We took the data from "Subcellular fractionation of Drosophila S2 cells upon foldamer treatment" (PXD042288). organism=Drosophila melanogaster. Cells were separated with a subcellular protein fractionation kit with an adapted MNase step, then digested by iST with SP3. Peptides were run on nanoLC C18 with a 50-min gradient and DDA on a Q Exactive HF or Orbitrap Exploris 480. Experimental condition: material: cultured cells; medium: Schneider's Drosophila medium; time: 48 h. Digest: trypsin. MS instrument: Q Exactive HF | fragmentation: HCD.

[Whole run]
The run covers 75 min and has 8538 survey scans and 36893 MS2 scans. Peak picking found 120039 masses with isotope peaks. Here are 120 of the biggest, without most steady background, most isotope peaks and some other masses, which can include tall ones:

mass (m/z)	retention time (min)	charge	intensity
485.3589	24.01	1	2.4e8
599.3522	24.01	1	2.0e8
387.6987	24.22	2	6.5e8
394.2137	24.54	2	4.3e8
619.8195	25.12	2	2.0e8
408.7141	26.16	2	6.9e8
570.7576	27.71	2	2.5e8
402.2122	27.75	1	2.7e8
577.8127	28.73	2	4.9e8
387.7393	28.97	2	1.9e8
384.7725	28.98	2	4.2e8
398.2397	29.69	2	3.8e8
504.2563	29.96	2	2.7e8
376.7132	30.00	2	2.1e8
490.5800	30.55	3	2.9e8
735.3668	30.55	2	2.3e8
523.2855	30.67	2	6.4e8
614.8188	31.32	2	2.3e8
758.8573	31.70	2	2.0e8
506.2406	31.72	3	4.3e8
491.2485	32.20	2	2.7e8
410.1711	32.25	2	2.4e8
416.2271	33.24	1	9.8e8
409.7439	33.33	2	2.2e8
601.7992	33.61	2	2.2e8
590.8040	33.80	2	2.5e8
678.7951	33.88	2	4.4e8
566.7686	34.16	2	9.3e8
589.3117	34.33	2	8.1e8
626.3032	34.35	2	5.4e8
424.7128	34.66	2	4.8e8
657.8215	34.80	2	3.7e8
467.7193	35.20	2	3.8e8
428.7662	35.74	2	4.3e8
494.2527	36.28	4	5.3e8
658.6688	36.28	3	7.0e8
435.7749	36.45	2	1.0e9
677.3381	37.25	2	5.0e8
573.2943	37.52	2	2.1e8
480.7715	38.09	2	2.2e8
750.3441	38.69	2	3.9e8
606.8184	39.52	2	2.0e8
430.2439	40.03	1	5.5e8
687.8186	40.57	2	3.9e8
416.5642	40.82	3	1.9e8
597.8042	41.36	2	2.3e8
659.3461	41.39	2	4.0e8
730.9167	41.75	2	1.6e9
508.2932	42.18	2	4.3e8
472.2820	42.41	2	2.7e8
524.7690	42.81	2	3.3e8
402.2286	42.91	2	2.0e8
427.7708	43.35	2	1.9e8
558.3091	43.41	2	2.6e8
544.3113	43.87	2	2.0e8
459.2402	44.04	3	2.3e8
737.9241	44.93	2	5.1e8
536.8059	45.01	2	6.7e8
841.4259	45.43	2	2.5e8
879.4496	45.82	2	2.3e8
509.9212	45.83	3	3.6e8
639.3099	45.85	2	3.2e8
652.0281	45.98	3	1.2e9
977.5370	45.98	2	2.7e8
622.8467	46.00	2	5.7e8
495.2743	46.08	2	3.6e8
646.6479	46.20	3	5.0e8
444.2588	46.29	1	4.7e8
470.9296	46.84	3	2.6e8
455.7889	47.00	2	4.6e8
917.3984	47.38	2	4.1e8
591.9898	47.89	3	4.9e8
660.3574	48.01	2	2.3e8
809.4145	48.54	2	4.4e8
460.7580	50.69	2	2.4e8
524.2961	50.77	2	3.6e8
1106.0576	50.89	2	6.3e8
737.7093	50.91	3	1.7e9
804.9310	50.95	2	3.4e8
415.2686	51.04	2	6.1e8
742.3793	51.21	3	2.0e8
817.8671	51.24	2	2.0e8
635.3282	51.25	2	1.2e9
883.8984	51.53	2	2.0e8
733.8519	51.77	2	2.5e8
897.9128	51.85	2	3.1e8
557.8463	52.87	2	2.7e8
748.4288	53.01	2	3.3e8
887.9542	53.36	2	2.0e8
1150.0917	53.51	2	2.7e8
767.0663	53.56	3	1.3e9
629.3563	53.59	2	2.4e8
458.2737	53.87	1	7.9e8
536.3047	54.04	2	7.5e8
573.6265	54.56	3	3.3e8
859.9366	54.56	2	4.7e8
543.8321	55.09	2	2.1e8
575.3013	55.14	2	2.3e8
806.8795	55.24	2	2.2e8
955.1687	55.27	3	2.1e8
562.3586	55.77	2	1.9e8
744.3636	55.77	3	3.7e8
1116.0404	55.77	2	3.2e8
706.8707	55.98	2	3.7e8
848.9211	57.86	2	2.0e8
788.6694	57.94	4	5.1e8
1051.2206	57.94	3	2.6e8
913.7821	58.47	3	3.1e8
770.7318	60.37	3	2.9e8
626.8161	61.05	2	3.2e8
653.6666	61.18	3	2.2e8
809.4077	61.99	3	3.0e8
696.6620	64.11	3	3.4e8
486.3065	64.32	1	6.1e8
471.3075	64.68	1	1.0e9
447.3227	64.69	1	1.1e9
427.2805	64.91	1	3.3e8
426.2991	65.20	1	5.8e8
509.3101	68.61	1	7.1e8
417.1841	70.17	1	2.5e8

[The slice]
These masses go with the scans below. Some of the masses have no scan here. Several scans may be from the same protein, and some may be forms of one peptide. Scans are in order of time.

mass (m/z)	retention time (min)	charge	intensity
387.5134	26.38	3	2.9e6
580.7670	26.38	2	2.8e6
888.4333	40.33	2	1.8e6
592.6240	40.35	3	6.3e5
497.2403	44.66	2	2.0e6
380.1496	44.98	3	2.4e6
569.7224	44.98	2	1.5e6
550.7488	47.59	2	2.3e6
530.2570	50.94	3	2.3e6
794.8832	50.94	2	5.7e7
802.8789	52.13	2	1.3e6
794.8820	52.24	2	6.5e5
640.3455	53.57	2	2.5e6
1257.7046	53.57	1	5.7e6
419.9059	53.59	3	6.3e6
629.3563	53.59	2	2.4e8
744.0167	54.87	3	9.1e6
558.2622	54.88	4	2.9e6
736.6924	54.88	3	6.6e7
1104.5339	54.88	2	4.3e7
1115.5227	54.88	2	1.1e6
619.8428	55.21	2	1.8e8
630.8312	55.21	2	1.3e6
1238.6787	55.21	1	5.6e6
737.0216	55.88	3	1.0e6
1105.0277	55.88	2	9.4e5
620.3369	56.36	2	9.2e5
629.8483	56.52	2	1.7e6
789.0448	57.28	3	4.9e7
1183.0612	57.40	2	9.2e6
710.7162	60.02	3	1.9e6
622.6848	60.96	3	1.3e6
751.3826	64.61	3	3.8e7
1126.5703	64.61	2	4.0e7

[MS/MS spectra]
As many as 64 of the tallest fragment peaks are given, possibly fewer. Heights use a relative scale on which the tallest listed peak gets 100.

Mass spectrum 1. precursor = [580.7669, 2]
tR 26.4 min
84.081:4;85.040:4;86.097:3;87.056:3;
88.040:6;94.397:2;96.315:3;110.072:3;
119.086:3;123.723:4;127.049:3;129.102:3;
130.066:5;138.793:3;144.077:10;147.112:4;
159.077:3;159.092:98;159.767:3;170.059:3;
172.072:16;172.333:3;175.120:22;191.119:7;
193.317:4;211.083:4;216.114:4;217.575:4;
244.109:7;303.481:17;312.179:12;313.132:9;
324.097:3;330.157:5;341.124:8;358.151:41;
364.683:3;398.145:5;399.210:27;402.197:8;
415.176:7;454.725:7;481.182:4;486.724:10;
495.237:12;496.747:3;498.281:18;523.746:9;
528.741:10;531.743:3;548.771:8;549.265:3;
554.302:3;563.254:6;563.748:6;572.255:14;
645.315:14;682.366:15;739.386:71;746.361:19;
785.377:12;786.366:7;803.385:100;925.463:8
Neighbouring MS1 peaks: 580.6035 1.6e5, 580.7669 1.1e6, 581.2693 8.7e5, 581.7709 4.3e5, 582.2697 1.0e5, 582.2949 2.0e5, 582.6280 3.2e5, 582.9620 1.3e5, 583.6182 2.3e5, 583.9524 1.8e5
Labelled peaks: a1 at 87.056, immonium H at 110.072, a2 at 144.077, internal-GT at 159.077, immonium W at 159.092, b2 at 172.072, y1 at 175.120, internal-GW-CO at 216.114, internal-GW at 244.109, y2 at 312.179, a3 at 330.157, b3-NH3 at 341.124, b3 at 358.151, y6-H2O++ at 364.683, b4-NH3 at 398.145, y3 at 399.210, y7++ at 402.197, b4 at 415.176, y8-NH3++ at 486.724, y8++ at 495.237, y4 at 498.281, y9++ at 523.746, parent-CH4SO++ at 548.771, parent-NH3++ at 572.255, y5 at 645.315, y6-CH4SO at 682.366, y7-CH4SO at 739.386, y6 at 746.361, y7-H2O at 785.377, y7-NH3 at 786.366, y7 at 803.385, y8-CH4SO at 925.463
Top hit: NGWGTM(+15.99)VSHR
How sure: 99%

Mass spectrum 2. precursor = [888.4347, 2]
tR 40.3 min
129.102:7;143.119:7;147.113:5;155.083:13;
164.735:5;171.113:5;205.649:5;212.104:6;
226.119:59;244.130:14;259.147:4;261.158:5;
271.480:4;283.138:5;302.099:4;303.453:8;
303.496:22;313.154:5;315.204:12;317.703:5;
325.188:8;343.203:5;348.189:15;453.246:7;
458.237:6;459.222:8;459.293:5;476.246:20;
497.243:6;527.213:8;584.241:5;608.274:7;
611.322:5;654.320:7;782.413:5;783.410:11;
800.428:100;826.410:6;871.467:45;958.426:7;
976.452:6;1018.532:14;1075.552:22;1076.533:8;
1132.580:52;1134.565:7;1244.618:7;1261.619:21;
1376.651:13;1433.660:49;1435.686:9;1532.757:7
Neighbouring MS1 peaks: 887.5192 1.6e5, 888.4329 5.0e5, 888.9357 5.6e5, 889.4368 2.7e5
Labelled peaks: y1-H2O at 129.102, internal-AV-CO at 143.119, y1 at 147.113, b2-H2O at 155.083, internal-AV at 171.113, internal-PN at 212.104, b3-H2O at 226.119, b3 at 244.130, y2 at 261.158, internal-GDE at 302.099, a4 at 315.204, b4-H2O at 325.188, b4 at 343.203, y3 at 348.189, internal-PNIQ at 453.246, y4-H2O at 458.237, y4-NH3 at 459.222, y4 at 476.246, b6-H2O at 497.243, internal-PNIQSN at 654.320, y7-H2O at 782.413, y7-NH3 at 783.410, y7 at 800.428, y8 at 871.467, b11-H2O at 958.426, b11 at 976.452, y9 at 1018.532, y10 at 1075.552, y11 at 1132.580, y12 at 1261.619, y13 at 1376.651, y14 at 1433.660, y15 at 1532.757
Top hit: ATAVGDEGGFAPNIQSNK
How sure: 99%

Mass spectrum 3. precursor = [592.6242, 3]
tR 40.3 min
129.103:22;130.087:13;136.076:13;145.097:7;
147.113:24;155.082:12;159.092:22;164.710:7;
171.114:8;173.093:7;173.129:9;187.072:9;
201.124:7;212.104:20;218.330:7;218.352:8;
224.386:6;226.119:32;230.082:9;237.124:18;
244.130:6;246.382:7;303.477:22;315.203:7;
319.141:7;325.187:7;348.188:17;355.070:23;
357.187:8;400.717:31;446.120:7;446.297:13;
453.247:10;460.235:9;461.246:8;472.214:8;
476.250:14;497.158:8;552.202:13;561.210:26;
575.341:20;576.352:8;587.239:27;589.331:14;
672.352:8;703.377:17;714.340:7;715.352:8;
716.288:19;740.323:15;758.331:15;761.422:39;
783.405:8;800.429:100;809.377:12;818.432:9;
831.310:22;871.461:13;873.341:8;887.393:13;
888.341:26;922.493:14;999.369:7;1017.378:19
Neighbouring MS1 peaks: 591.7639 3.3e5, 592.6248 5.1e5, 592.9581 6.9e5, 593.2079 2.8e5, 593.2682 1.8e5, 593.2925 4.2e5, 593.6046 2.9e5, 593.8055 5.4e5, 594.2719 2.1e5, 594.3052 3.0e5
Same neutral mass as scan 2, at another charge and at about the same time. The peaks in common include scan 2's b3, y1, y3, y4, y7 and y8.
Labelled peaks: y1-H2O at 129.103, y1-NH3 at 130.087, a2 at 145.097, y1 at 147.113, b2-H2O at 155.082, b2 at 173.093, b3-H2O at 226.119, b3 at 244.130, b4-H2O at 325.187, y3 at 348.188, y7++ at 400.717, internal-PNIQ at 453.247, y4 at 476.250, y5 at 589.331, y6 at 703.377, b9-H2O at 740.323, b9 at 758.331, y7-NH3 at 783.405, y7 at 800.429, y8 at 871.461, b10-H2O at 887.393
Top hit: ATAVGDEGGFAPNIQSNK
How sure: 99%

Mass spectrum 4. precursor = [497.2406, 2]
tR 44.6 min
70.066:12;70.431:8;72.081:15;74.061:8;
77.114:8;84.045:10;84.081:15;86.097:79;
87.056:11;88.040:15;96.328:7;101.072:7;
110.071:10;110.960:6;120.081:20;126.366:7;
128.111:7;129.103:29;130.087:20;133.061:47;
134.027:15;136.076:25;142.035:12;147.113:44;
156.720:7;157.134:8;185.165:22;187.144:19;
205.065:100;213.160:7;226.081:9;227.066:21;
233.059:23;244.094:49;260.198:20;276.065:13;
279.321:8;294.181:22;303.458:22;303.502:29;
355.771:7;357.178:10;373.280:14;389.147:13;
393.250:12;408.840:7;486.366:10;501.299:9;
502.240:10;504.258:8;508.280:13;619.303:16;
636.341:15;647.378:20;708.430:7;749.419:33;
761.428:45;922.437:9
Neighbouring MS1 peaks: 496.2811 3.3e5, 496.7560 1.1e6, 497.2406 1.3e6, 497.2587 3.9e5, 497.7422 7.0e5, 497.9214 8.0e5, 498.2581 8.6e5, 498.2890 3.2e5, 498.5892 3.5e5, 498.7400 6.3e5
Labelled peaks: immonium K-NH3 at 84.081, immonium L/I at 86.097, immonium N at 87.056, y1-H2O at 129.103, y1-NH3 at 130.087, y1 at 147.113, a2 at 205.065, b2 at 233.059, y2 at 260.198, y3 at 373.280, internal-NC[+58.0055]L at 389.147, y4 at 486.366, y5 at 647.378, y6 at 761.428, y7 at 922.437
Top hit: AC[+58.0055]NC[+58.0055]LLLK
How sure: 90%
Likely co-fragmented peptide: DQIQDVFK, charge 2, m/z 496.76; its peaks: b2 at 244.094, y2 at 294.181, b3 at 357.178, y3 at 393.250, y4 at 508.280, y6 at 749.419

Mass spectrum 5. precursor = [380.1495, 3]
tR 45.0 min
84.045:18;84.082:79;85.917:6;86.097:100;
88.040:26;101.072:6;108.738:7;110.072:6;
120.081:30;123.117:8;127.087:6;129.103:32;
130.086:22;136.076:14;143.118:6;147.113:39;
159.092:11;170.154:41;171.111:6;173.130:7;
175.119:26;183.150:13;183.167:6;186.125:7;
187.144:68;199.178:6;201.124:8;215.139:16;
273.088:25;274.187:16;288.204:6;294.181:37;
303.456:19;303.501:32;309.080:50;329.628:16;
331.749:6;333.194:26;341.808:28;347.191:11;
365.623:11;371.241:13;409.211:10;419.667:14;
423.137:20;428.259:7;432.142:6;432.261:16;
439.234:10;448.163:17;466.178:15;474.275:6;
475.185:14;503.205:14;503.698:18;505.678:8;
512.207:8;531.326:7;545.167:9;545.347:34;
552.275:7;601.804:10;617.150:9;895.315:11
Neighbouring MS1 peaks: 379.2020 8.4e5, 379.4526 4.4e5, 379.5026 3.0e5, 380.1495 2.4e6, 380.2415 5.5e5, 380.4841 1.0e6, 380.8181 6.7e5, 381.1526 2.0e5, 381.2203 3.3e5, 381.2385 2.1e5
Labelled peaks: immonium Q-NH3 at 84.045, immonium K-NH3 at 84.082, immonium L/I at 86.097, a1 at 88.040, immonium Q at 101.072, immonium F at 120.081, y1-H2O at 129.103, y1-NH3 at 130.086, immonium Y at 136.076, y1 at 147.113, y2 at 294.181, y8+++ at 341.808, y3 at 409.211, y6++ at 419.667, y7-NH3++ at 475.185, y8-H2O++ at 503.205, y8-NH3++ at 503.698, y8++ at 512.207, b5 at 617.150
Top hit: DGQYDLDFK plus a calcium ion in place of two protons (+37.947 Da), site not determined
How sure: 90%

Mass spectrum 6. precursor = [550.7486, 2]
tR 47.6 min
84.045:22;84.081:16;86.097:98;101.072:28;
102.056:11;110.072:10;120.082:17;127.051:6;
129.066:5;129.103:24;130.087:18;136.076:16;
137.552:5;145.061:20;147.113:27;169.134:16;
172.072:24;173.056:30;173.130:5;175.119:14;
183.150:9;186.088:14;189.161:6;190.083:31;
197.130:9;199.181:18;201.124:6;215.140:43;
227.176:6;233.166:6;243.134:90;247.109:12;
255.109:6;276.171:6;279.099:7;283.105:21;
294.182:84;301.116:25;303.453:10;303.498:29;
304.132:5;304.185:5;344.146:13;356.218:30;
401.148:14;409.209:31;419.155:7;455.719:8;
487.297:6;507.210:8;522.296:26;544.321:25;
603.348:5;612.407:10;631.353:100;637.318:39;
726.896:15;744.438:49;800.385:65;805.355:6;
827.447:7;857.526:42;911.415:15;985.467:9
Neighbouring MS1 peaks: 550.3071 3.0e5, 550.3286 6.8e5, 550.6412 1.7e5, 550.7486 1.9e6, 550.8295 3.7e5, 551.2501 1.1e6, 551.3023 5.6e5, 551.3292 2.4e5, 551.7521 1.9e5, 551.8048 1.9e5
Against scan 5, this peptide measures about 37.94 Da lighter. The peaks in common include that scan's y1, y2 and y3.
Labelled peaks: immonium Q-NH3 at 84.045, immonium K-NH3 at 84.081, immonium L/I at 86.097, immonium Q at 101.072, immonium F at 120.082, y1-H2O at 129.103, y1-NH3 at 130.087, immonium Y at 136.076, a2 at 145.061, y1 at 147.113, b2 at 173.056, y2-H2O at 276.171, b3-H2O at 283.105, y2 at 294.182, b3 at 301.116, internal-DLD at 344.146, y3 at 409.209, y7-H2O++ at 455.719, internal-YDLD at 507.210, y4 at 522.296, y5 at 637.318, y6 at 800.385, y7-NH3 at 911.415, y8 at 985.467
Top hit: DGQYDLDFK
How sure: 99%

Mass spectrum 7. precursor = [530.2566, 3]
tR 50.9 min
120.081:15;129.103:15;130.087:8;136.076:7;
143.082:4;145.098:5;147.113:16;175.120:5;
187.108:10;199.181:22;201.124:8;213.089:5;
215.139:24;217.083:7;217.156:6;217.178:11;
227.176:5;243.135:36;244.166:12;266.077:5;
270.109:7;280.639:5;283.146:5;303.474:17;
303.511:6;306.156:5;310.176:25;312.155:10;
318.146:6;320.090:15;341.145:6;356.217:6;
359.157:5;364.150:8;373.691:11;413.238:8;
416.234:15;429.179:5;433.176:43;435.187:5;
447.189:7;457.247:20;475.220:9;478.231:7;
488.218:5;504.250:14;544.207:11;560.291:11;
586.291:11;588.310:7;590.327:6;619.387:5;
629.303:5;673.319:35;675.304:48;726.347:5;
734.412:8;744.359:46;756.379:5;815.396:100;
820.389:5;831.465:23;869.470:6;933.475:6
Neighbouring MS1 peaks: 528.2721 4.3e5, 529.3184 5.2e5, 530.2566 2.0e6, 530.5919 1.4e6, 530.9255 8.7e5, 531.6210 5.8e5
Labelled peaks: immonium F at 120.081, y1-H2O at 129.103, y1-NH3 at 130.087, immonium Y at 136.076, internal-AA at 143.082, y1 at 147.113, a2 at 215.139, internal-SE at 217.083, b2 at 243.135, y2 at 310.176, internal-IGM(+15.99) at 318.146, internal-GM(+15.99)D at 320.090, b3 at 356.217, internal-AASE at 359.157, internal-SEF at 364.150, b4 at 413.238, internal-IGM(+15.99)D at 433.176, internal-ASEF at 435.187, internal-EIGM(+15.99) at 447.189, y3 at 457.247, y4 at 586.291, y5 at 673.319, b6 at 675.304, y6-H2O at 726.347, y6 at 744.359, y7 at 815.396
Top hit: IEIGM(+15.99)DVAASEFYK
How sure: 99%

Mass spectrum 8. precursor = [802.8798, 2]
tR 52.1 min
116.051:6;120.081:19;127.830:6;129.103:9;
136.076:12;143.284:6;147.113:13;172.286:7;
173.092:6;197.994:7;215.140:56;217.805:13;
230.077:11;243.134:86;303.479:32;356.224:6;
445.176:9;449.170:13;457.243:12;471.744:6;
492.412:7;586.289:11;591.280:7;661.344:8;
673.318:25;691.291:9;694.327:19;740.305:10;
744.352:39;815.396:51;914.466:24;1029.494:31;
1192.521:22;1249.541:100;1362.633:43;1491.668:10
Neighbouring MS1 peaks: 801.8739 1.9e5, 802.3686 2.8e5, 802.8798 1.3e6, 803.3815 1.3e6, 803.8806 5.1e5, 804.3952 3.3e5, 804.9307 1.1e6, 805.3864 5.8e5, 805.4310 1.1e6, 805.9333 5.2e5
Relative to scan 7, this peptide measures about 16.00 Da heavier. Shared peaks include scan 7's b2, b3, y1, y3, y4, y5, y6 and y7. Shifted by that mass: that scan's b6 to 691.291.
Labelled peaks: immonium F at 120.081, y1-H2O at 129.103, immonium Y at 136.076, y1 at 147.113, a2 at 215.140, b2 at 243.134, b3 at 356.224, internal-IGM(+31.99)D at 449.170, y3 at 457.243, y4 at 586.289, y5 at 673.318, b6 at 691.291, y6 at 744.352, y7 at 815.396, y8 at 914.466, y9 at 1029.494, y10 at 1192.521, y11 at 1249.541, y12 at 1362.633, y13 at 1491.668
Top hit: IEIGM(+31.99)DVAASEFYK
How sure: 90%

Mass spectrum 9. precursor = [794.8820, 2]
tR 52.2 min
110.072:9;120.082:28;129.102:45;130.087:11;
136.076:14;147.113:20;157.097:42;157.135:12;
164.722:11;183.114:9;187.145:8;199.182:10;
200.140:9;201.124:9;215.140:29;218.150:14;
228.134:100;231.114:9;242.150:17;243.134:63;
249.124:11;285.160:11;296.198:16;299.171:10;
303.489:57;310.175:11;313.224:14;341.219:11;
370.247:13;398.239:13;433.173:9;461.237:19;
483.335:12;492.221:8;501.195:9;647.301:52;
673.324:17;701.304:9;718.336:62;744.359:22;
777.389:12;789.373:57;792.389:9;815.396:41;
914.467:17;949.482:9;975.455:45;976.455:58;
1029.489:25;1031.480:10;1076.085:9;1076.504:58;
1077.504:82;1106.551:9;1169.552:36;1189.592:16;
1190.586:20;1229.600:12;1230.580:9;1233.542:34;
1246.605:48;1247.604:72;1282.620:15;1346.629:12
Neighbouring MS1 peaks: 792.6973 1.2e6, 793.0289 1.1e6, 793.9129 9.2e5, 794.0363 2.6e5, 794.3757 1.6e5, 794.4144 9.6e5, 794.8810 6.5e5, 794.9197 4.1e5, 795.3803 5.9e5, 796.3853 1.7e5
Same neutral mass as scan 7, at another charge. Recurring here: that scan's b2, y1, y2, y5, y6 and y7.
Labelled peaks: immonium F at 120.082, y1-H2O at 129.102, y1-NH3 at 130.087, immonium Y at 136.076, y1 at 147.113, a2 at 215.140, internal-VAA at 242.150, b2 at 243.134, y2 at 310.175, internal-IGM(+15.99)D at 433.173, y5 at 673.324, y6 at 744.359, y7 at 815.396, y8 at 914.467, y9 at 1029.489, y11-CH4SO at 1169.552, y11 at 1233.542, y12 at 1346.629
Top hit: IEIGM(+15.99)DVAASEFYK
How sure: 99%
Likely co-fragmented peptide: GVALGLTWAAGENEAK, charge 2, m/z 793.91; its peaks: b2 at 157.097, y2 at 218.150, b3 at 228.134, b4 at 341.219, b5 at 398.239, y4 at 461.237, y6 at 647.301, y7 at 718.336, y8 at 789.373, y9 at 975.455, y10 at 1076.504, y11 at 1189.592, y12 at 1246.605

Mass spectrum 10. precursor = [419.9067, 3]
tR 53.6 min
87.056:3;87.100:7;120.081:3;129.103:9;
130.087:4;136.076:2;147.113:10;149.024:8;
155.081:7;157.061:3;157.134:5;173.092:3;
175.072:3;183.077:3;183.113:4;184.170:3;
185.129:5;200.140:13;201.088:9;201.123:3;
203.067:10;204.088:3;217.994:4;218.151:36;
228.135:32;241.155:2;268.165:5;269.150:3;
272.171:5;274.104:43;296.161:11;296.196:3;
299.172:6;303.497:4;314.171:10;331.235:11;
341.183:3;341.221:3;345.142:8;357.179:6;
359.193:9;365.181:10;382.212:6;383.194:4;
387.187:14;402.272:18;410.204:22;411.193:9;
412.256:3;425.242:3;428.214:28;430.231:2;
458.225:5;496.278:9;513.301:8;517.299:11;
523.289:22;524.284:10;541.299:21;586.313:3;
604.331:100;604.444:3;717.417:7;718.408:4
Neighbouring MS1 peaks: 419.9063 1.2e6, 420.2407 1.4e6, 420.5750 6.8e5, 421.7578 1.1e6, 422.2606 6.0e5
Labelled peaks: immonium N at 87.056, y1-H2O at 129.103, y1-NH3 at 130.087, y1 at 147.113, internal-AL-CO at 157.134, a2 at 173.092, internal-SD-CO at 175.072, b2-H2O at 183.077, internal-AL at 185.129, y2-H2O at 200.140, b2 at 201.088, y2-NH3 at 201.123, internal-SD at 203.067, y2 at 218.151, internal-LN at 228.135, internal-SDA at 274.104, b3-H2O at 296.161, internal-ALN at 299.172, b3 at 314.171, y3 at 331.235, internal-LNL at 341.221, internal-ISDA at 387.187, y4 at 402.272, b4-H2O at 410.204, b4-NH3 at 411.193, internal-ALNL at 412.256, b4 at 428.214, a5 at 513.301, y5 at 517.299, b5-H2O at 523.289, b5 at 541.299, y6 at 604.331, y7 at 717.417
Top hit: EALNLISDAIAK
How sure: 99%

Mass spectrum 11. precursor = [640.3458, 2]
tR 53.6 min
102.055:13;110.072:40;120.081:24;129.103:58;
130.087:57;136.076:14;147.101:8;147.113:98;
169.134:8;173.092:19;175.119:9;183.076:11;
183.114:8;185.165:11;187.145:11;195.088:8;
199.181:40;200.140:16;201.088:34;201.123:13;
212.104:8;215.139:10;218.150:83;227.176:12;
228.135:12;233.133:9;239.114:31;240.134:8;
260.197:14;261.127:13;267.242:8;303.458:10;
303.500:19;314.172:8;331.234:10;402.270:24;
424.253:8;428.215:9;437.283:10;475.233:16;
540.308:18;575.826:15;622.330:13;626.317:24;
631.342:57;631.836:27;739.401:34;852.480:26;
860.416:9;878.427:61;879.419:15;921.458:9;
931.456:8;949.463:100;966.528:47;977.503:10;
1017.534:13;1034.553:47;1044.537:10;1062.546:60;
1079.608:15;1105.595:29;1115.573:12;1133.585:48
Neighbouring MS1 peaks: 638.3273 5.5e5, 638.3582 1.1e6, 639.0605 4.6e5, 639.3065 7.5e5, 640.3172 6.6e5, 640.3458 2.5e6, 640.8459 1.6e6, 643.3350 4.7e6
Relative to scan 10, the neutral mass is about 21.98 Da heavier. Shared peaks include that scan's b2, b3, b4, y1, y2, y3 and y4. Moved by the same mass: that scan's y6 to 626.317, y7 to 739.401.
Labelled peaks: a1 at 102.055, y1-H2O at 129.103, y1-NH3 at 130.087, y1 at 147.113, a2 at 173.092, b2-H2O at 183.076, internal-LI-CO at 199.181, y2-H2O at 200.140, b2 at 201.088, y2-NH3 at 201.123, y2 at 218.150, internal-LI at 227.176, internal-LN at 228.135, b3 at 314.172, y3 at 331.234, y4 at 402.270, b4 at 428.215, y10++ at 540.308, y11++ at 575.826, y6 at 626.317, parent-H2O++ at 631.342, parent-NH3++ at 631.836, y7 at 739.401, y8 at 852.480, b8-H2O at 860.416, b8 at 878.427, b9-H2O at 931.456, b9 at 949.463, y9 at 966.528, a10 at 1034.553, b10-H2O at 1044.537, b10 at 1062.546, y10 at 1079.608, a11 at 1105.595, b11-H2O at 1115.573, b11 at 1133.585
Top hit: EALNLISDAIAK plus a sodium ion in place of a proton (+21.982 Da), site not determined
How sure: 90%

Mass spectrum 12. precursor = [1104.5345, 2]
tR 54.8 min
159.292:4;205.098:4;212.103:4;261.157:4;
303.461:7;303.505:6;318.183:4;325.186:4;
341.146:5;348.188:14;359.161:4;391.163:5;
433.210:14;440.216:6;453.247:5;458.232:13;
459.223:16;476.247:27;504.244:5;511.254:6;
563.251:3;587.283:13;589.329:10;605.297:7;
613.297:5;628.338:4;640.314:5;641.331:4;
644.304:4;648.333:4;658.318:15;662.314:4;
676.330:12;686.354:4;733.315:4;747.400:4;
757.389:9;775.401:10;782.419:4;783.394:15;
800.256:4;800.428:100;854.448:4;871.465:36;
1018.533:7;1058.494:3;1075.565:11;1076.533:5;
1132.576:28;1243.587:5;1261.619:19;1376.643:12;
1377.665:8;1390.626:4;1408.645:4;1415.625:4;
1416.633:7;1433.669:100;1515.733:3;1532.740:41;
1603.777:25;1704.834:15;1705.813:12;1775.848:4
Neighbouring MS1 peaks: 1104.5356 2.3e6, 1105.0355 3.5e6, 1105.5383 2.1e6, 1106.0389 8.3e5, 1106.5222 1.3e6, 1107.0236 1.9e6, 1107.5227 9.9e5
Against scan 2, this peptide measures about 432.20 Da heavier. Recurring here: that scan's y8, y9, y10, y11, y12, y13, y14 and y15. Moved by the same mass: that scan's b3 to 676.330 (b7 here), b4 to 775.401 (b8 here), b11 to 1408.645 (b15 here).
Labelled peaks: b2 at 205.098, internal-PN at 212.103, y2 at 261.157, b3 at 318.183, internal-PNI at 325.186, y3 at 348.188, internal-EGGF at 391.163, b4 at 433.210, internal-PNIQ at 453.247, y4-H2O at 458.232, y4-NH3 at 459.223, y4 at 476.247, b5 at 504.244, b6-H2O at 587.283, y5 at 589.329, b6 at 605.297, a7 at 648.333, b7-H2O at 658.318, b7 at 676.330, y6-NH3 at 686.354, a8 at 747.400, b8-H2O at 757.389, b8 at 775.401, y7-H2O at 782.419, y7-NH3 at 783.394, y7 at 800.428, y8-NH3 at 854.448, y8 at 871.465, y9 at 1018.533, b11-H2O at 1058.494, y10 at 1075.565, y11 at 1132.576, y12 at 1261.619, y13 at 1376.643, b15-H2O at 1390.626, b15 at 1408.645, y14-NH3 at 1416.633, y14 at 1433.669, y15 at 1532.740, y16 at 1603.777, y17 at 1704.834, y18 at 1775.848
Top hit: FGLDATAVGDEGGFAPNIQSNK
How sure: 99%

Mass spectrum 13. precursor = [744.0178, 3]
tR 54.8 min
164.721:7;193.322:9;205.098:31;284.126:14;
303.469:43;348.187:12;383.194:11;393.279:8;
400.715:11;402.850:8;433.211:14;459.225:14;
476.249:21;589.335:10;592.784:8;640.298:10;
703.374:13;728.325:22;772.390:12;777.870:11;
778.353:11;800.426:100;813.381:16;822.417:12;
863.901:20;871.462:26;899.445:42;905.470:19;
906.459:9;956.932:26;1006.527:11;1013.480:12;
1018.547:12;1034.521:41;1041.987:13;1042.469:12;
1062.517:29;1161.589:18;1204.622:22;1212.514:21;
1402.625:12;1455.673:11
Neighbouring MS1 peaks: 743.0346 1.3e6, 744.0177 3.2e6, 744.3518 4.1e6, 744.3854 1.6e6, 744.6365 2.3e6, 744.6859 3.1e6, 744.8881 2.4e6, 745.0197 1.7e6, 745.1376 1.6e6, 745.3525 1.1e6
Compared with scan 12, this peptide measures about 21.98 Da heavier. The peaks in common include scan 12's b2, b4, y3, y4, y5, y7, y8 and y9. Shifted by that mass: scan 12's y14 to 1455.673.
Labelled peaks: b2 at 205.098, y3 at 348.187, y7++ at 400.715, b4 at 433.211, y4-NH3 at 459.225, y4 at 476.249, y5 at 589.335, y6 at 703.374, y14++ at 728.325, y15++ at 777.870, y7 at 800.426, y16++ at 813.381, y17++ at 863.901, y8 at 871.462, y19++ at 956.932, y20++ at 1013.480, y9 at 1018.547, y21++ at 1041.987, b13 at 1212.514, y14 at 1455.673
Top hit: FGLDATAVGDEGGFAPNIQSNK + a sodium ion in place of a proton (+21.982 Da) (site open)
How sure: 90%

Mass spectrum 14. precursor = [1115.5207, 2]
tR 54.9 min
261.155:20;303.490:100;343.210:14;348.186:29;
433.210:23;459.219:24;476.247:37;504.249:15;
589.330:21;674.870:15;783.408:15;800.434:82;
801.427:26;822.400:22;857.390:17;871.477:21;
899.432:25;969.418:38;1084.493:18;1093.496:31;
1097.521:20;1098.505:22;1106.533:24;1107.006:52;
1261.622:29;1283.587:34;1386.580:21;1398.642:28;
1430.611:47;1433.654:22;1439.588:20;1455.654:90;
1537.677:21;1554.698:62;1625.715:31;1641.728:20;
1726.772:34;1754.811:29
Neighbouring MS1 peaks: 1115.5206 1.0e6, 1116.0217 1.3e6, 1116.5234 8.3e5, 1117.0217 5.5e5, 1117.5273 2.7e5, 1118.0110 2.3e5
The same neutral mass as scan 13, in a different charge state and at about the same time. Recurring here: scan 13's b4, y3, y4, y5, y7, y8 and y14.
Labelled peaks: y2 at 261.155, y3 at 348.186, b4 at 433.210, y4-NH3 at 459.219, y4 at 476.247, b5 at 504.249, y5 at 589.330, y7-NH3 at 783.408, y7 at 800.434, y8 at 871.477, y18++ at 899.432, b10 at 969.418, parent-H2O++ at 1106.533, parent-NH3++ at 1107.006, y12 at 1261.622, y13 at 1398.642, b15 at 1430.611, y14 at 1455.654, y15-NH3 at 1537.677, y15 at 1554.698, b17 at 1641.728, y17 at 1726.772, b18 at 1754.811
Top hit: FGLDATAVGDEGGFAPNIQSNK with a sodium ion in place of a proton (+21.982 Da) (unlocalised)
How sure: 90%

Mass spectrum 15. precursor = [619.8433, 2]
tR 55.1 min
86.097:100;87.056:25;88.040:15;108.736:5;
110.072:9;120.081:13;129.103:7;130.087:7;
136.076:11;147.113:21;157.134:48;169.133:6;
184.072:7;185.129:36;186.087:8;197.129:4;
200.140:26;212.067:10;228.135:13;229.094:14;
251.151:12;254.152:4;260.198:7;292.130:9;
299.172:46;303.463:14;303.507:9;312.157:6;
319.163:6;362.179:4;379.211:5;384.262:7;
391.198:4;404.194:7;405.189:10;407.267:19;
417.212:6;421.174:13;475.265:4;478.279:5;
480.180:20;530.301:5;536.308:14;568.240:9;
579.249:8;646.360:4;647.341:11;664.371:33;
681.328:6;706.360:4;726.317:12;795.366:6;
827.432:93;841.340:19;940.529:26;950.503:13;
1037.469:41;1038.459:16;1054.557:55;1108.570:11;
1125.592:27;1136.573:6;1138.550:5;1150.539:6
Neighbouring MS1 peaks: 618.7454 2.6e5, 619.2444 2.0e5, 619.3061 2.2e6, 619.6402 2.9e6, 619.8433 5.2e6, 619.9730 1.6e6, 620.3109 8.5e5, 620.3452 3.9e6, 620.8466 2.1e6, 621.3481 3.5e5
Labelled peaks: immonium L/I at 86.097, immonium N at 87.056, immonium F at 120.081, y1-H2O at 129.103, y1-NH3 at 130.087, immonium Y at 136.076, y1 at 147.113, a2 at 157.134, b2 at 185.129, internal-AN at 186.087, internal-NL-CO at 200.140, internal-NL at 228.135, y2 at 260.198, internal-YQ at 292.130, b3 at 299.172, internal-NLY at 391.198, y3 at 407.267, internal-YQE at 421.174, y4 at 536.308, internal-YQEF at 568.240, y5-H2O at 646.360, y5-NH3 at 647.341, y5 at 664.371, y6 at 827.432, y7 at 940.529, y8 at 1054.557, y9-NH3 at 1108.570, y9 at 1125.592
Top hit: LANLYQEFIK
How sure: 99%

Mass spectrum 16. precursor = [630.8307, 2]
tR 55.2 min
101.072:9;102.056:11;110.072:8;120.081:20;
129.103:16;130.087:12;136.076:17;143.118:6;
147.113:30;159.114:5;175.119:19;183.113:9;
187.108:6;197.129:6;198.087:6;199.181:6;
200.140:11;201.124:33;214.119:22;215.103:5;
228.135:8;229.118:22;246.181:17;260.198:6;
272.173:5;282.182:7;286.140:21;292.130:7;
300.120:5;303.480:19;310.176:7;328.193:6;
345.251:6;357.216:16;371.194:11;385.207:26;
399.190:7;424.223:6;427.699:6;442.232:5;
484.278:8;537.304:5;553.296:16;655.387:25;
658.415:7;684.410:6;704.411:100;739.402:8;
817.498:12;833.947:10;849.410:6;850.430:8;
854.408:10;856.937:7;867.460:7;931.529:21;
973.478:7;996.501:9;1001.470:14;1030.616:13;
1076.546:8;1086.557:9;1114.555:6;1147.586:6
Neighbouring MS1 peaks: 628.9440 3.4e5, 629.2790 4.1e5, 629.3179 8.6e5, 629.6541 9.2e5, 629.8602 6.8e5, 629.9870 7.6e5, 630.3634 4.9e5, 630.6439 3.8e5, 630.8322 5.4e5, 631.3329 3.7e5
Compared with scan 15, this peptide measures about 21.97 Da heavier. Recurring here: scan 15's y1 and y2. Moved by the same mass: scan 15's y6 to 849.410, y8 to 1076.546, y9 to 1147.586.
Labelled peaks: immonium Q at 101.072, immonium F at 120.081, y1-H2O at 129.103, y1-NH3 at 130.087, immonium Y at 136.076, y1 at 147.113, y2 at 260.198, y6 at 849.410, b7 at 854.408, a8 at 973.478, b8 at 1001.470, y8 at 1076.546, a9 at 1086.557, b9 at 1114.555, y9 at 1147.586
Top hit: LANLYQEFIK + a sodium ion in place of a proton (+21.982 Da) (site open)
How sure: 90%

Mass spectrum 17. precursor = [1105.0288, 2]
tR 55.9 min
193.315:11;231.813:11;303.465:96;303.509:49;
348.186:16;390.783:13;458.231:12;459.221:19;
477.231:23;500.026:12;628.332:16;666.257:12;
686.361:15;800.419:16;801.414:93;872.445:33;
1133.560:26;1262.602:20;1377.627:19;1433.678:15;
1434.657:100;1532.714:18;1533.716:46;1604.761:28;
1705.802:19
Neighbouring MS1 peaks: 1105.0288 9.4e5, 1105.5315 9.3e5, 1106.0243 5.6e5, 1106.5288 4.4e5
Compared with scan 12, this peptide measures about 0.99 Da heavier. Shared peaks include that scan's y3. Moved by the same mass: scan 12's y4 to 477.231, y7 to 801.414, y8 to 872.445, y11 to 1133.560, y12 to 1262.602.
Labelled peaks: y3 at 348.186, y4-H2O at 459.221, y4 at 477.231, y7 at 801.414, y8 at 872.445, y11 at 1133.560, y12 at 1262.602, y13 at 1377.627, y14 at 1434.657, y15 at 1533.716, y16 at 1604.761, y17 at 1705.802
Top hit: FGLDATAVGDEGGFAPNIQ(+0.98)SNK
How sure: 90%

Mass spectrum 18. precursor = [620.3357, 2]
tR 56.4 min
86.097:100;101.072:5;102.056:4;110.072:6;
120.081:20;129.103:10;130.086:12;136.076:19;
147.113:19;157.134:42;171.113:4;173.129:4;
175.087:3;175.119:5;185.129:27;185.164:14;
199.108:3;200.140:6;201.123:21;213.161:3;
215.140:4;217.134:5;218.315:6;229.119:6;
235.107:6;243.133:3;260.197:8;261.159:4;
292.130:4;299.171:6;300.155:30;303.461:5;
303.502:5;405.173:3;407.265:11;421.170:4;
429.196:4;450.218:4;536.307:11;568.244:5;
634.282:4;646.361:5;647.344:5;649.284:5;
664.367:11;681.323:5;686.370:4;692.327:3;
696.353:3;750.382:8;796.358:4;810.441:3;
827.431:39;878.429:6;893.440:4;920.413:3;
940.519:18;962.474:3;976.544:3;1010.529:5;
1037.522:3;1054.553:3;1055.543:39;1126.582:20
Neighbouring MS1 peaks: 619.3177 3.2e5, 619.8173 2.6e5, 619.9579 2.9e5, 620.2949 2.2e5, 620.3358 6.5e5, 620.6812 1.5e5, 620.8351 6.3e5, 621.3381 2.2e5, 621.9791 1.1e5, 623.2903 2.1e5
Relative to scan 15, the neutral mass is about 0.98 Da heavier. The peaks in common include that scan's b2, y1, y2, y3, y4, y5, y6 and y7. Shifted by that mass: scan 15's b3 to 300.155, y8 to 1055.543, y9 to 1126.582.
Labelled peaks: immonium L/I at 86.097, immonium Q at 101.072, immonium E at 102.056, immonium F at 120.081, y1-H2O at 129.103, y1-NH3 at 130.086, immonium Y at 136.076, y1 at 147.113, a2 at 157.134, b2 at 185.129, internal-N(+0.98)L-CO at 201.123, internal-N(+0.98)L at 229.119, y2 at 260.197, internal-FI at 261.159, internal-YQ at 292.130, b3 at 300.155, y3 at 407.265, internal-YQE at 421.170, y4 at 536.307, internal-YQEF at 568.244, y5-H2O at 646.361, y5-NH3 at 647.344, y5 at 664.367, y6 at 827.431, y7 at 940.519, y8-H2O at 1037.522, y8 at 1055.543, y9 at 1126.582
Top hit: LAN(+0.98)LYQEFIK
How sure: 99%

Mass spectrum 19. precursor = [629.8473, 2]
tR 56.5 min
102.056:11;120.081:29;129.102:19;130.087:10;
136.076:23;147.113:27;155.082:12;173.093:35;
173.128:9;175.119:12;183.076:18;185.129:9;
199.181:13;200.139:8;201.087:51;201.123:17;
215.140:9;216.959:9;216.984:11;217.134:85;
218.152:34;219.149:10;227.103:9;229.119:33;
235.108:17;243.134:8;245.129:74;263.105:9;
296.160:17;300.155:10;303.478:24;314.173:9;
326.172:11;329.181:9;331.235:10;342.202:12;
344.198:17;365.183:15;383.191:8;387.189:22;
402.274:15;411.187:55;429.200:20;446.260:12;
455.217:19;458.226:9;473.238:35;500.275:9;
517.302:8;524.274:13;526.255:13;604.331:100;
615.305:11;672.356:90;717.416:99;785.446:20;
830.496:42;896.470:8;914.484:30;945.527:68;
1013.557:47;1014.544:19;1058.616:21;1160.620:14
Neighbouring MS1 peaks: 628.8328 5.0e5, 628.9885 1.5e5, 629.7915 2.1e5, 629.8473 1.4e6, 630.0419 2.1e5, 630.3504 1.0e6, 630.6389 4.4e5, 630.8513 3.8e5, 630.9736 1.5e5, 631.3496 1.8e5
Against scan 10, the neutral mass is about 0.98 Da heavier. The peaks in common include that scan's b3, y1, y2, y3, y4, y5, y6 and y7. Shifted by that mass: scan 10's b4 to 429.200.
Labelled peaks: a1 at 102.056, y1-H2O at 129.102, y1-NH3 at 130.087, y1 at 147.113, a2 at 173.093, b2-H2O at 183.076, internal-AL at 185.129, y2-H2O at 200.139, b2 at 201.087, y2-NH3 at 201.123, y2 at 218.152, internal-LN(+0.98) at 229.119, b3-H2O at 296.160, internal-ALN(+0.98) at 300.155, b3 at 314.173, y3 at 331.235, internal-LN(+0.98)L at 342.202, internal-ISDA at 387.189, y4 at 402.274, b4-H2O at 411.187, b4 at 429.200, y5-NH3 at 500.275, y5 at 517.302, b5-H2O at 524.274, y6 at 604.331, y7 at 717.416, y8 at 830.496, y9 at 945.527, y10 at 1058.616
Top hit: EALN(+0.98)LISDAIAK
How sure: 99%

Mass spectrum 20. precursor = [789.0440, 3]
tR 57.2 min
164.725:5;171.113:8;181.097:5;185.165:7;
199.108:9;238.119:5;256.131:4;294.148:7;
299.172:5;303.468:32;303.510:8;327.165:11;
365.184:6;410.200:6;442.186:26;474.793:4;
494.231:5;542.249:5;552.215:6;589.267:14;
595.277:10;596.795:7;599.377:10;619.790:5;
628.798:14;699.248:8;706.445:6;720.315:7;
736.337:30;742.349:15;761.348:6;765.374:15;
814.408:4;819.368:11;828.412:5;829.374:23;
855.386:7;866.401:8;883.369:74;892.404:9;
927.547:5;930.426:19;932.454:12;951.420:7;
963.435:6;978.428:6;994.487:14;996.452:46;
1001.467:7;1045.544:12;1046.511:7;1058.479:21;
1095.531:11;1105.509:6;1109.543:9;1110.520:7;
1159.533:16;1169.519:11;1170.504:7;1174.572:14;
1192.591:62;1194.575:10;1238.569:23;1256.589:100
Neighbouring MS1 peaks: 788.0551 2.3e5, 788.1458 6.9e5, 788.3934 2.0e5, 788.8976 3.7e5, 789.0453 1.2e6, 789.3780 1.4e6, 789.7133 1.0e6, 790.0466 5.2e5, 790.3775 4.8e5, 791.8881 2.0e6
Labelled peaks: internal-PT-CO at 171.113, internal-PT-H2O at 181.097, internal-PT at 199.108, internal-PTG-H2O at 238.119, internal-PTG at 256.131, y2 at 294.148, internal-PTGA at 327.165, y3 at 365.184, y4 at 494.231, y5 at 595.277, y12-CH4SO++ at 596.795, y12-H2O++ at 619.790, y12++ at 628.798, y6 at 742.349, y7-CH4SO at 765.374, y7 at 829.374, b7 at 883.369, y8 at 930.426, b8-H2O at 978.428, y10-CH4SO at 994.487, b8 at 996.452, y9 at 1001.467, y10 at 1058.479, y11-CH4SO at 1095.531, b9 at 1109.543, y11 at 1159.533, y12-CH4SO at 1192.591, y12-H2O at 1238.569, y12 at 1256.589
Top hit: LAMQEFM(+31.99)ILPTGATSFTEAM(+15.99)K
How sure: 45%
Runners-up: LAM(+31.99)QEFMILPTGATSFTEAM(+15.99)K (confidence 40%)

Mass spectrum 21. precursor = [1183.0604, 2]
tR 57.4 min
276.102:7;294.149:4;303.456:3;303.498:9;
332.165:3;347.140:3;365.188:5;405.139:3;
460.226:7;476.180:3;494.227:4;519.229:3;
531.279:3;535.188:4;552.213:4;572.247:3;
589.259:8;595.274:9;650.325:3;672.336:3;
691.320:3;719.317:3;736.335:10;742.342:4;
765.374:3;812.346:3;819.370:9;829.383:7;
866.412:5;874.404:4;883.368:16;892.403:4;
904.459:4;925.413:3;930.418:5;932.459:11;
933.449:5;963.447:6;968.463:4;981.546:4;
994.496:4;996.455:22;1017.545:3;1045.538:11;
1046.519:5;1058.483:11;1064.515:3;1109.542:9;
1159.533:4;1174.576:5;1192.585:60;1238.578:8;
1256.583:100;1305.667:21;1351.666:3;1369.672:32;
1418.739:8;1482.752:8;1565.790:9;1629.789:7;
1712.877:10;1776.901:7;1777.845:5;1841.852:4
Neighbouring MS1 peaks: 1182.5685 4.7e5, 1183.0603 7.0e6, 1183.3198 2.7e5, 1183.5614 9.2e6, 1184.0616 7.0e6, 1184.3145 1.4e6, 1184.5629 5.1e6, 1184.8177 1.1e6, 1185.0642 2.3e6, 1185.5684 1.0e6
Labelled peaks: y2 at 294.149, y3 at 365.188, y4 at 494.227, y5-CH4SO at 531.279, y5 at 595.274, y6 at 742.342, y7-CH4SO at 765.374, y7-NH3 at 812.346, y7 at 829.383, b7 at 883.368, y8 at 930.418, a8 at 968.463, b8 at 996.455, y10 at 1058.483, b9 at 1109.542, y11 at 1159.533, y12-CH4SO at 1192.585, y12-H2O at 1238.578, y12 at 1256.583, y13-CH4SO at 1305.667, y13-H2O at 1351.666, y13 at 1369.672, y14 at 1482.752
Top hit: LAMQEFM(+31.99)ILPTGATSFTEAM(+15.99)K
How sure: 45%
Runners-up: LAM(+31.99)QEFMILPTGATSFTEAM(+15.99)K (confidence 45%)

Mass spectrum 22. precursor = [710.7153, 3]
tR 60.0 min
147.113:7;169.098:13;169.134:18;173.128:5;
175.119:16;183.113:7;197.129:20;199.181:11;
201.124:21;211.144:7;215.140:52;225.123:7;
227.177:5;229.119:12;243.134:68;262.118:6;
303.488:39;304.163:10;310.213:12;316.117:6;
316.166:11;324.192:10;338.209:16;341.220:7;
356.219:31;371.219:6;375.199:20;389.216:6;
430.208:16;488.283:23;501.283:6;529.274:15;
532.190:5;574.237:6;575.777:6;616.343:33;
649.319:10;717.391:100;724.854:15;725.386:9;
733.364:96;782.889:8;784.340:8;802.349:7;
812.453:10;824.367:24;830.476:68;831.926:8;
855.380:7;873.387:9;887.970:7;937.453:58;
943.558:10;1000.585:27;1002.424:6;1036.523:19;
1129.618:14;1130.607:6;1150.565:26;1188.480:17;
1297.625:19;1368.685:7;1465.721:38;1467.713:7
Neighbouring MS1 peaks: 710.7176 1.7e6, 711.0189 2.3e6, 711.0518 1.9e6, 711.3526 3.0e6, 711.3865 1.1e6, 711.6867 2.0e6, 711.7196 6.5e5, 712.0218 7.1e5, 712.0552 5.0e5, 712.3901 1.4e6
Labelled peaks: y1 at 147.113, internal-PA at 169.098, internal-PV-CO at 169.134, internal-PV at 197.129, internal-II-CO at 199.181, internal-LP at 211.144, a2 at 215.140, b2-H2O at 225.123, internal-II at 227.177, b2 at 243.134, internal-FN at 262.118, internal-LPV at 310.213, internal-PAF at 316.166, b3-H2O at 338.209, b3 at 356.219, y4 at 389.216, internal-PAFN at 430.208, internal-PAFNV at 529.274, y13++ at 649.319, y15-NH3++ at 724.854, y15++ at 733.364, y9 at 824.367, y18++ at 887.970, y10 at 937.453, y11 at 1036.523, y12 at 1150.565, y13 at 1297.625, y15 at 1465.721
Top hit: EIILPVPAFNVIN(-17.03)GGSHAGNK
How sure: 65%

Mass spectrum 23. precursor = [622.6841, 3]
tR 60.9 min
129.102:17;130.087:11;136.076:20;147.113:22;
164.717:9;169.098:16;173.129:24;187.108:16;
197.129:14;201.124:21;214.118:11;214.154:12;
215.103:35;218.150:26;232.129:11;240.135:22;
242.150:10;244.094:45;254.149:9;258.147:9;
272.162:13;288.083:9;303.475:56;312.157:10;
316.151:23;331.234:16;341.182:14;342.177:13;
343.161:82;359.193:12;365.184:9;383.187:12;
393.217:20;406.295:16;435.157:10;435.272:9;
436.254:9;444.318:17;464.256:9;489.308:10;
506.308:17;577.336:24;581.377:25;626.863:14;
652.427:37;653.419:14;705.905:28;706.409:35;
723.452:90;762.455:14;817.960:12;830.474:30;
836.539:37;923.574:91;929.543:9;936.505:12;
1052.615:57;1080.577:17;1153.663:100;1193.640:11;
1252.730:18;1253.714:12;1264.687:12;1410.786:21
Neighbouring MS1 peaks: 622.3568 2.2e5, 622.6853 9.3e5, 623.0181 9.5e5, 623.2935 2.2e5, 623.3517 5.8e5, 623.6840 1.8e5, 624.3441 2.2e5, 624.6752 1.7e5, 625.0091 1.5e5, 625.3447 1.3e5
Labelled peaks: y1-H2O at 129.102, y1-NH3 at 130.087, y1 at 147.113, a2 at 187.108, y2-NH3 at 201.124, internal-QI-CO at 214.154, b2 at 215.103, y2 at 218.150, internal-GTV-H2O at 240.135, internal-QI at 242.150, internal-N(+0.98)Q at 244.094, internal-IGT-H2O at 254.149, internal-GTV at 258.147, internal-IGT at 272.162, y3 at 331.234, b3 at 343.161, internal-GTVT at 359.193, internal-AHLL at 435.272, y4 at 444.318, y11++ at 577.336, y5 at 581.377, y12++ at 626.863, y6 at 652.427, y14++ at 705.905, y14++ M+1 at 706.409, y7 at 723.452, y15++ at 762.455, y16-NH3++ at 817.960, y8 at 836.539, y9 at 923.574, y10 at 1052.615, y11 at 1153.663, y12 at 1252.730, y14 at 1410.786
Top hit: VN(+0.98)QIGTVTESIAAHLLAK
How sure: 85%
Runners-up: VNQ(+0.98)IGTVTESIAAHLLAK (confidence 15%)

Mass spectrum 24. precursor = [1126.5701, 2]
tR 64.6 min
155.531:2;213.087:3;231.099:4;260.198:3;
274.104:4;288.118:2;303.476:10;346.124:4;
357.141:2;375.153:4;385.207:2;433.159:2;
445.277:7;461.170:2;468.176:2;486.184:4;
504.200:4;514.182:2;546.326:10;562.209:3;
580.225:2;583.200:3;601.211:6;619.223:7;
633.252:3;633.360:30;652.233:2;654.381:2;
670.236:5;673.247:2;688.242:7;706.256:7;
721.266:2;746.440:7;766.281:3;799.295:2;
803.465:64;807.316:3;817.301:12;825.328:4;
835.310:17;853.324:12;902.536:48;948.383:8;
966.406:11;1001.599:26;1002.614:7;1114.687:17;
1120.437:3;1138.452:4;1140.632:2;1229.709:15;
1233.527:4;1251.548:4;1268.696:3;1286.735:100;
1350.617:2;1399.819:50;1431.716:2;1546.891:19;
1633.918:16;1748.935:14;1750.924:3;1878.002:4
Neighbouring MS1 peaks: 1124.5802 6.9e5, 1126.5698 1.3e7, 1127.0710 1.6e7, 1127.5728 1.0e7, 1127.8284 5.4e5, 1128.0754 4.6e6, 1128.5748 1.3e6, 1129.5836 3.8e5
Labelled peaks: internal-ET-H2O at 213.087, internal-ET at 231.099, y2 at 260.198, b3 at 274.104, internal-GET at 288.118, internal-TED at 346.124, b4-H2O at 357.141, b4 at 375.153, internal-GDLV at 385.207, internal-TEDS at 433.159, y4 at 445.277, b5-H2O at 486.184, b5 at 504.200, y5 at 546.326, b6-H2O at 601.211, b6 at 619.223, y6 at 633.360, b7-H2O at 688.242, b7 at 706.256, y7 at 746.440, y8 at 803.465, a8 at 825.328, b8-H2O at 835.310, b8 at 853.324, y9 at 902.536, b9 at 966.406, y10 at 1001.599, y11 at 1114.687, b11-H2O at 1120.437, b11 at 1138.452, y12 at 1229.709, b12-H2O at 1233.527, b12 at 1251.548, y13 at 1286.735, b13 at 1350.617, y14 at 1399.819, y15 at 1546.891, y16 at 1633.918, y17 at 1748.935, y18 at 1878.002
Top hit: SGETEDSFIGDLVVGLSTGQIK
How sure: 99%

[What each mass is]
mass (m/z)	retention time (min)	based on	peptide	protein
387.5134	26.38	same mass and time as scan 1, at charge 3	NGWGTM(+15.99)VSHR	Eno
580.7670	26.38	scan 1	NGWGTM(+15.99)VSHR	Eno
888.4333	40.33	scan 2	ATAVGDEGGFAPNIQSNK	Eno
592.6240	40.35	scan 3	ATAVGDEGGFAPNIQSNK	Eno
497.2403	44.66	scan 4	AC[+58.0055]NC[+58.0055]LLLK	Eno
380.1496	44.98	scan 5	DGQYDLDFK plus a calcium ion in place of two protons (+37.947 Da), site not determined	Eno
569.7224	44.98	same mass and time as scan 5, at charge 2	DGQYDLDFK and a calcium ion in place of two protons (+37.947 Da), position not fixed by the fragments	Eno
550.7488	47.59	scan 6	DGQYDLDFK	Eno
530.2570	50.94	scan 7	IEIGM(+15.99)DVAASEFYK	Eno
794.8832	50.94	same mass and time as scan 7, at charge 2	IEIGM(+15.99)DVAASEFYK	Eno
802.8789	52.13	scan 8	IEIGM(+31.99)DVAASEFYK	Eno
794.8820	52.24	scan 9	IEIGM(+15.99)DVAASEFYK	Eno
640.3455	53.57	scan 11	EALNLISDAIAK with a sodium ion in place of a proton (+21.982 Da) (unlocalised)	Eno
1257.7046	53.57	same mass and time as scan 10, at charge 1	EALNLISDAIAK	Eno
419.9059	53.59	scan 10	EALNLISDAIAK	Eno
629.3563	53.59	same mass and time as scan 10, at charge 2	EALNLISDAIAK	Eno
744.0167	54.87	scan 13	FGLDATAVGDEGGFAPNIQSNK with a sodium ion in place of a proton (+21.982 Da) (unlocalised)	Eno
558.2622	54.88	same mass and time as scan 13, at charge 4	FGLDATAVGDEGGFAPNIQSNK with a sodium ion in place of a proton (+21.982 Da) (unlocalised)	Eno
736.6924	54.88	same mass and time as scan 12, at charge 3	FGLDATAVGDEGGFAPNIQSNK	Eno
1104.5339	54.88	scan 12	FGLDATAVGDEGGFAPNIQSNK	Eno
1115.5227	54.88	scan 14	FGLDATAVGDEGGFAPNIQSNK with a sodium ion in place of a proton (+21.982 Da); the site is not settled	Eno
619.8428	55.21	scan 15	LANLYQEFIK	Eno
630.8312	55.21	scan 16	LANLYQEFIK with a sodium ion in place of a proton (+21.982 Da); the site is not settled	Eno
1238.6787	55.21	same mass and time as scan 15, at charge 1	LANLYQEFIK	Eno
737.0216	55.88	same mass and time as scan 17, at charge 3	FGLDATAVGDEGGFAPNIQ(+0.98)SNK	Eno
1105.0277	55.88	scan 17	FGLDATAVGDEGGFAPNIQ(+0.98)SNK	Eno
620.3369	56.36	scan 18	LAN(+0.98)LYQEFIK	Eno
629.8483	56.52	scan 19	EALN(+0.98)LISDAIAK	Eno
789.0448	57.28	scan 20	LAMQEFM(+31.99)ILPTGATSFTEAM(+15.99)K (site uncertain)	Eno
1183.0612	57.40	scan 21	LAMQEFM(+31.99)ILPTGATSFTEAM(+15.99)K (site uncertain)	Eno
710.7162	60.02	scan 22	EIILPVPAFNVIN(-17.03)GGSHAGNK (uncertain)	Eno, if the peptide is right
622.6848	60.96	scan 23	VN(+0.98)QIGTVTESIAAHLLAK (site uncertain)	Eno
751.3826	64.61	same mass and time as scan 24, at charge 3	SGETEDSFIGDLVVGLSTGQIK	Eno
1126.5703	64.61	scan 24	SGETEDSFIGDLVVGLSTGQIK	Eno

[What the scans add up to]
- Scans 1, 2, 3, 4, 5, 6, 7, 8, 9, 10, 11, 12, 13, 14, 15, 16, 17, 18, 19, 20, 21, 23 and 24: 11 peptides of Enolase (Eno, P15007). These scans cover residues 230-250, 267-300, 307-329, 344-353, 404-429 and 431-462 of its 500 residues. Scan 22 may belong here too.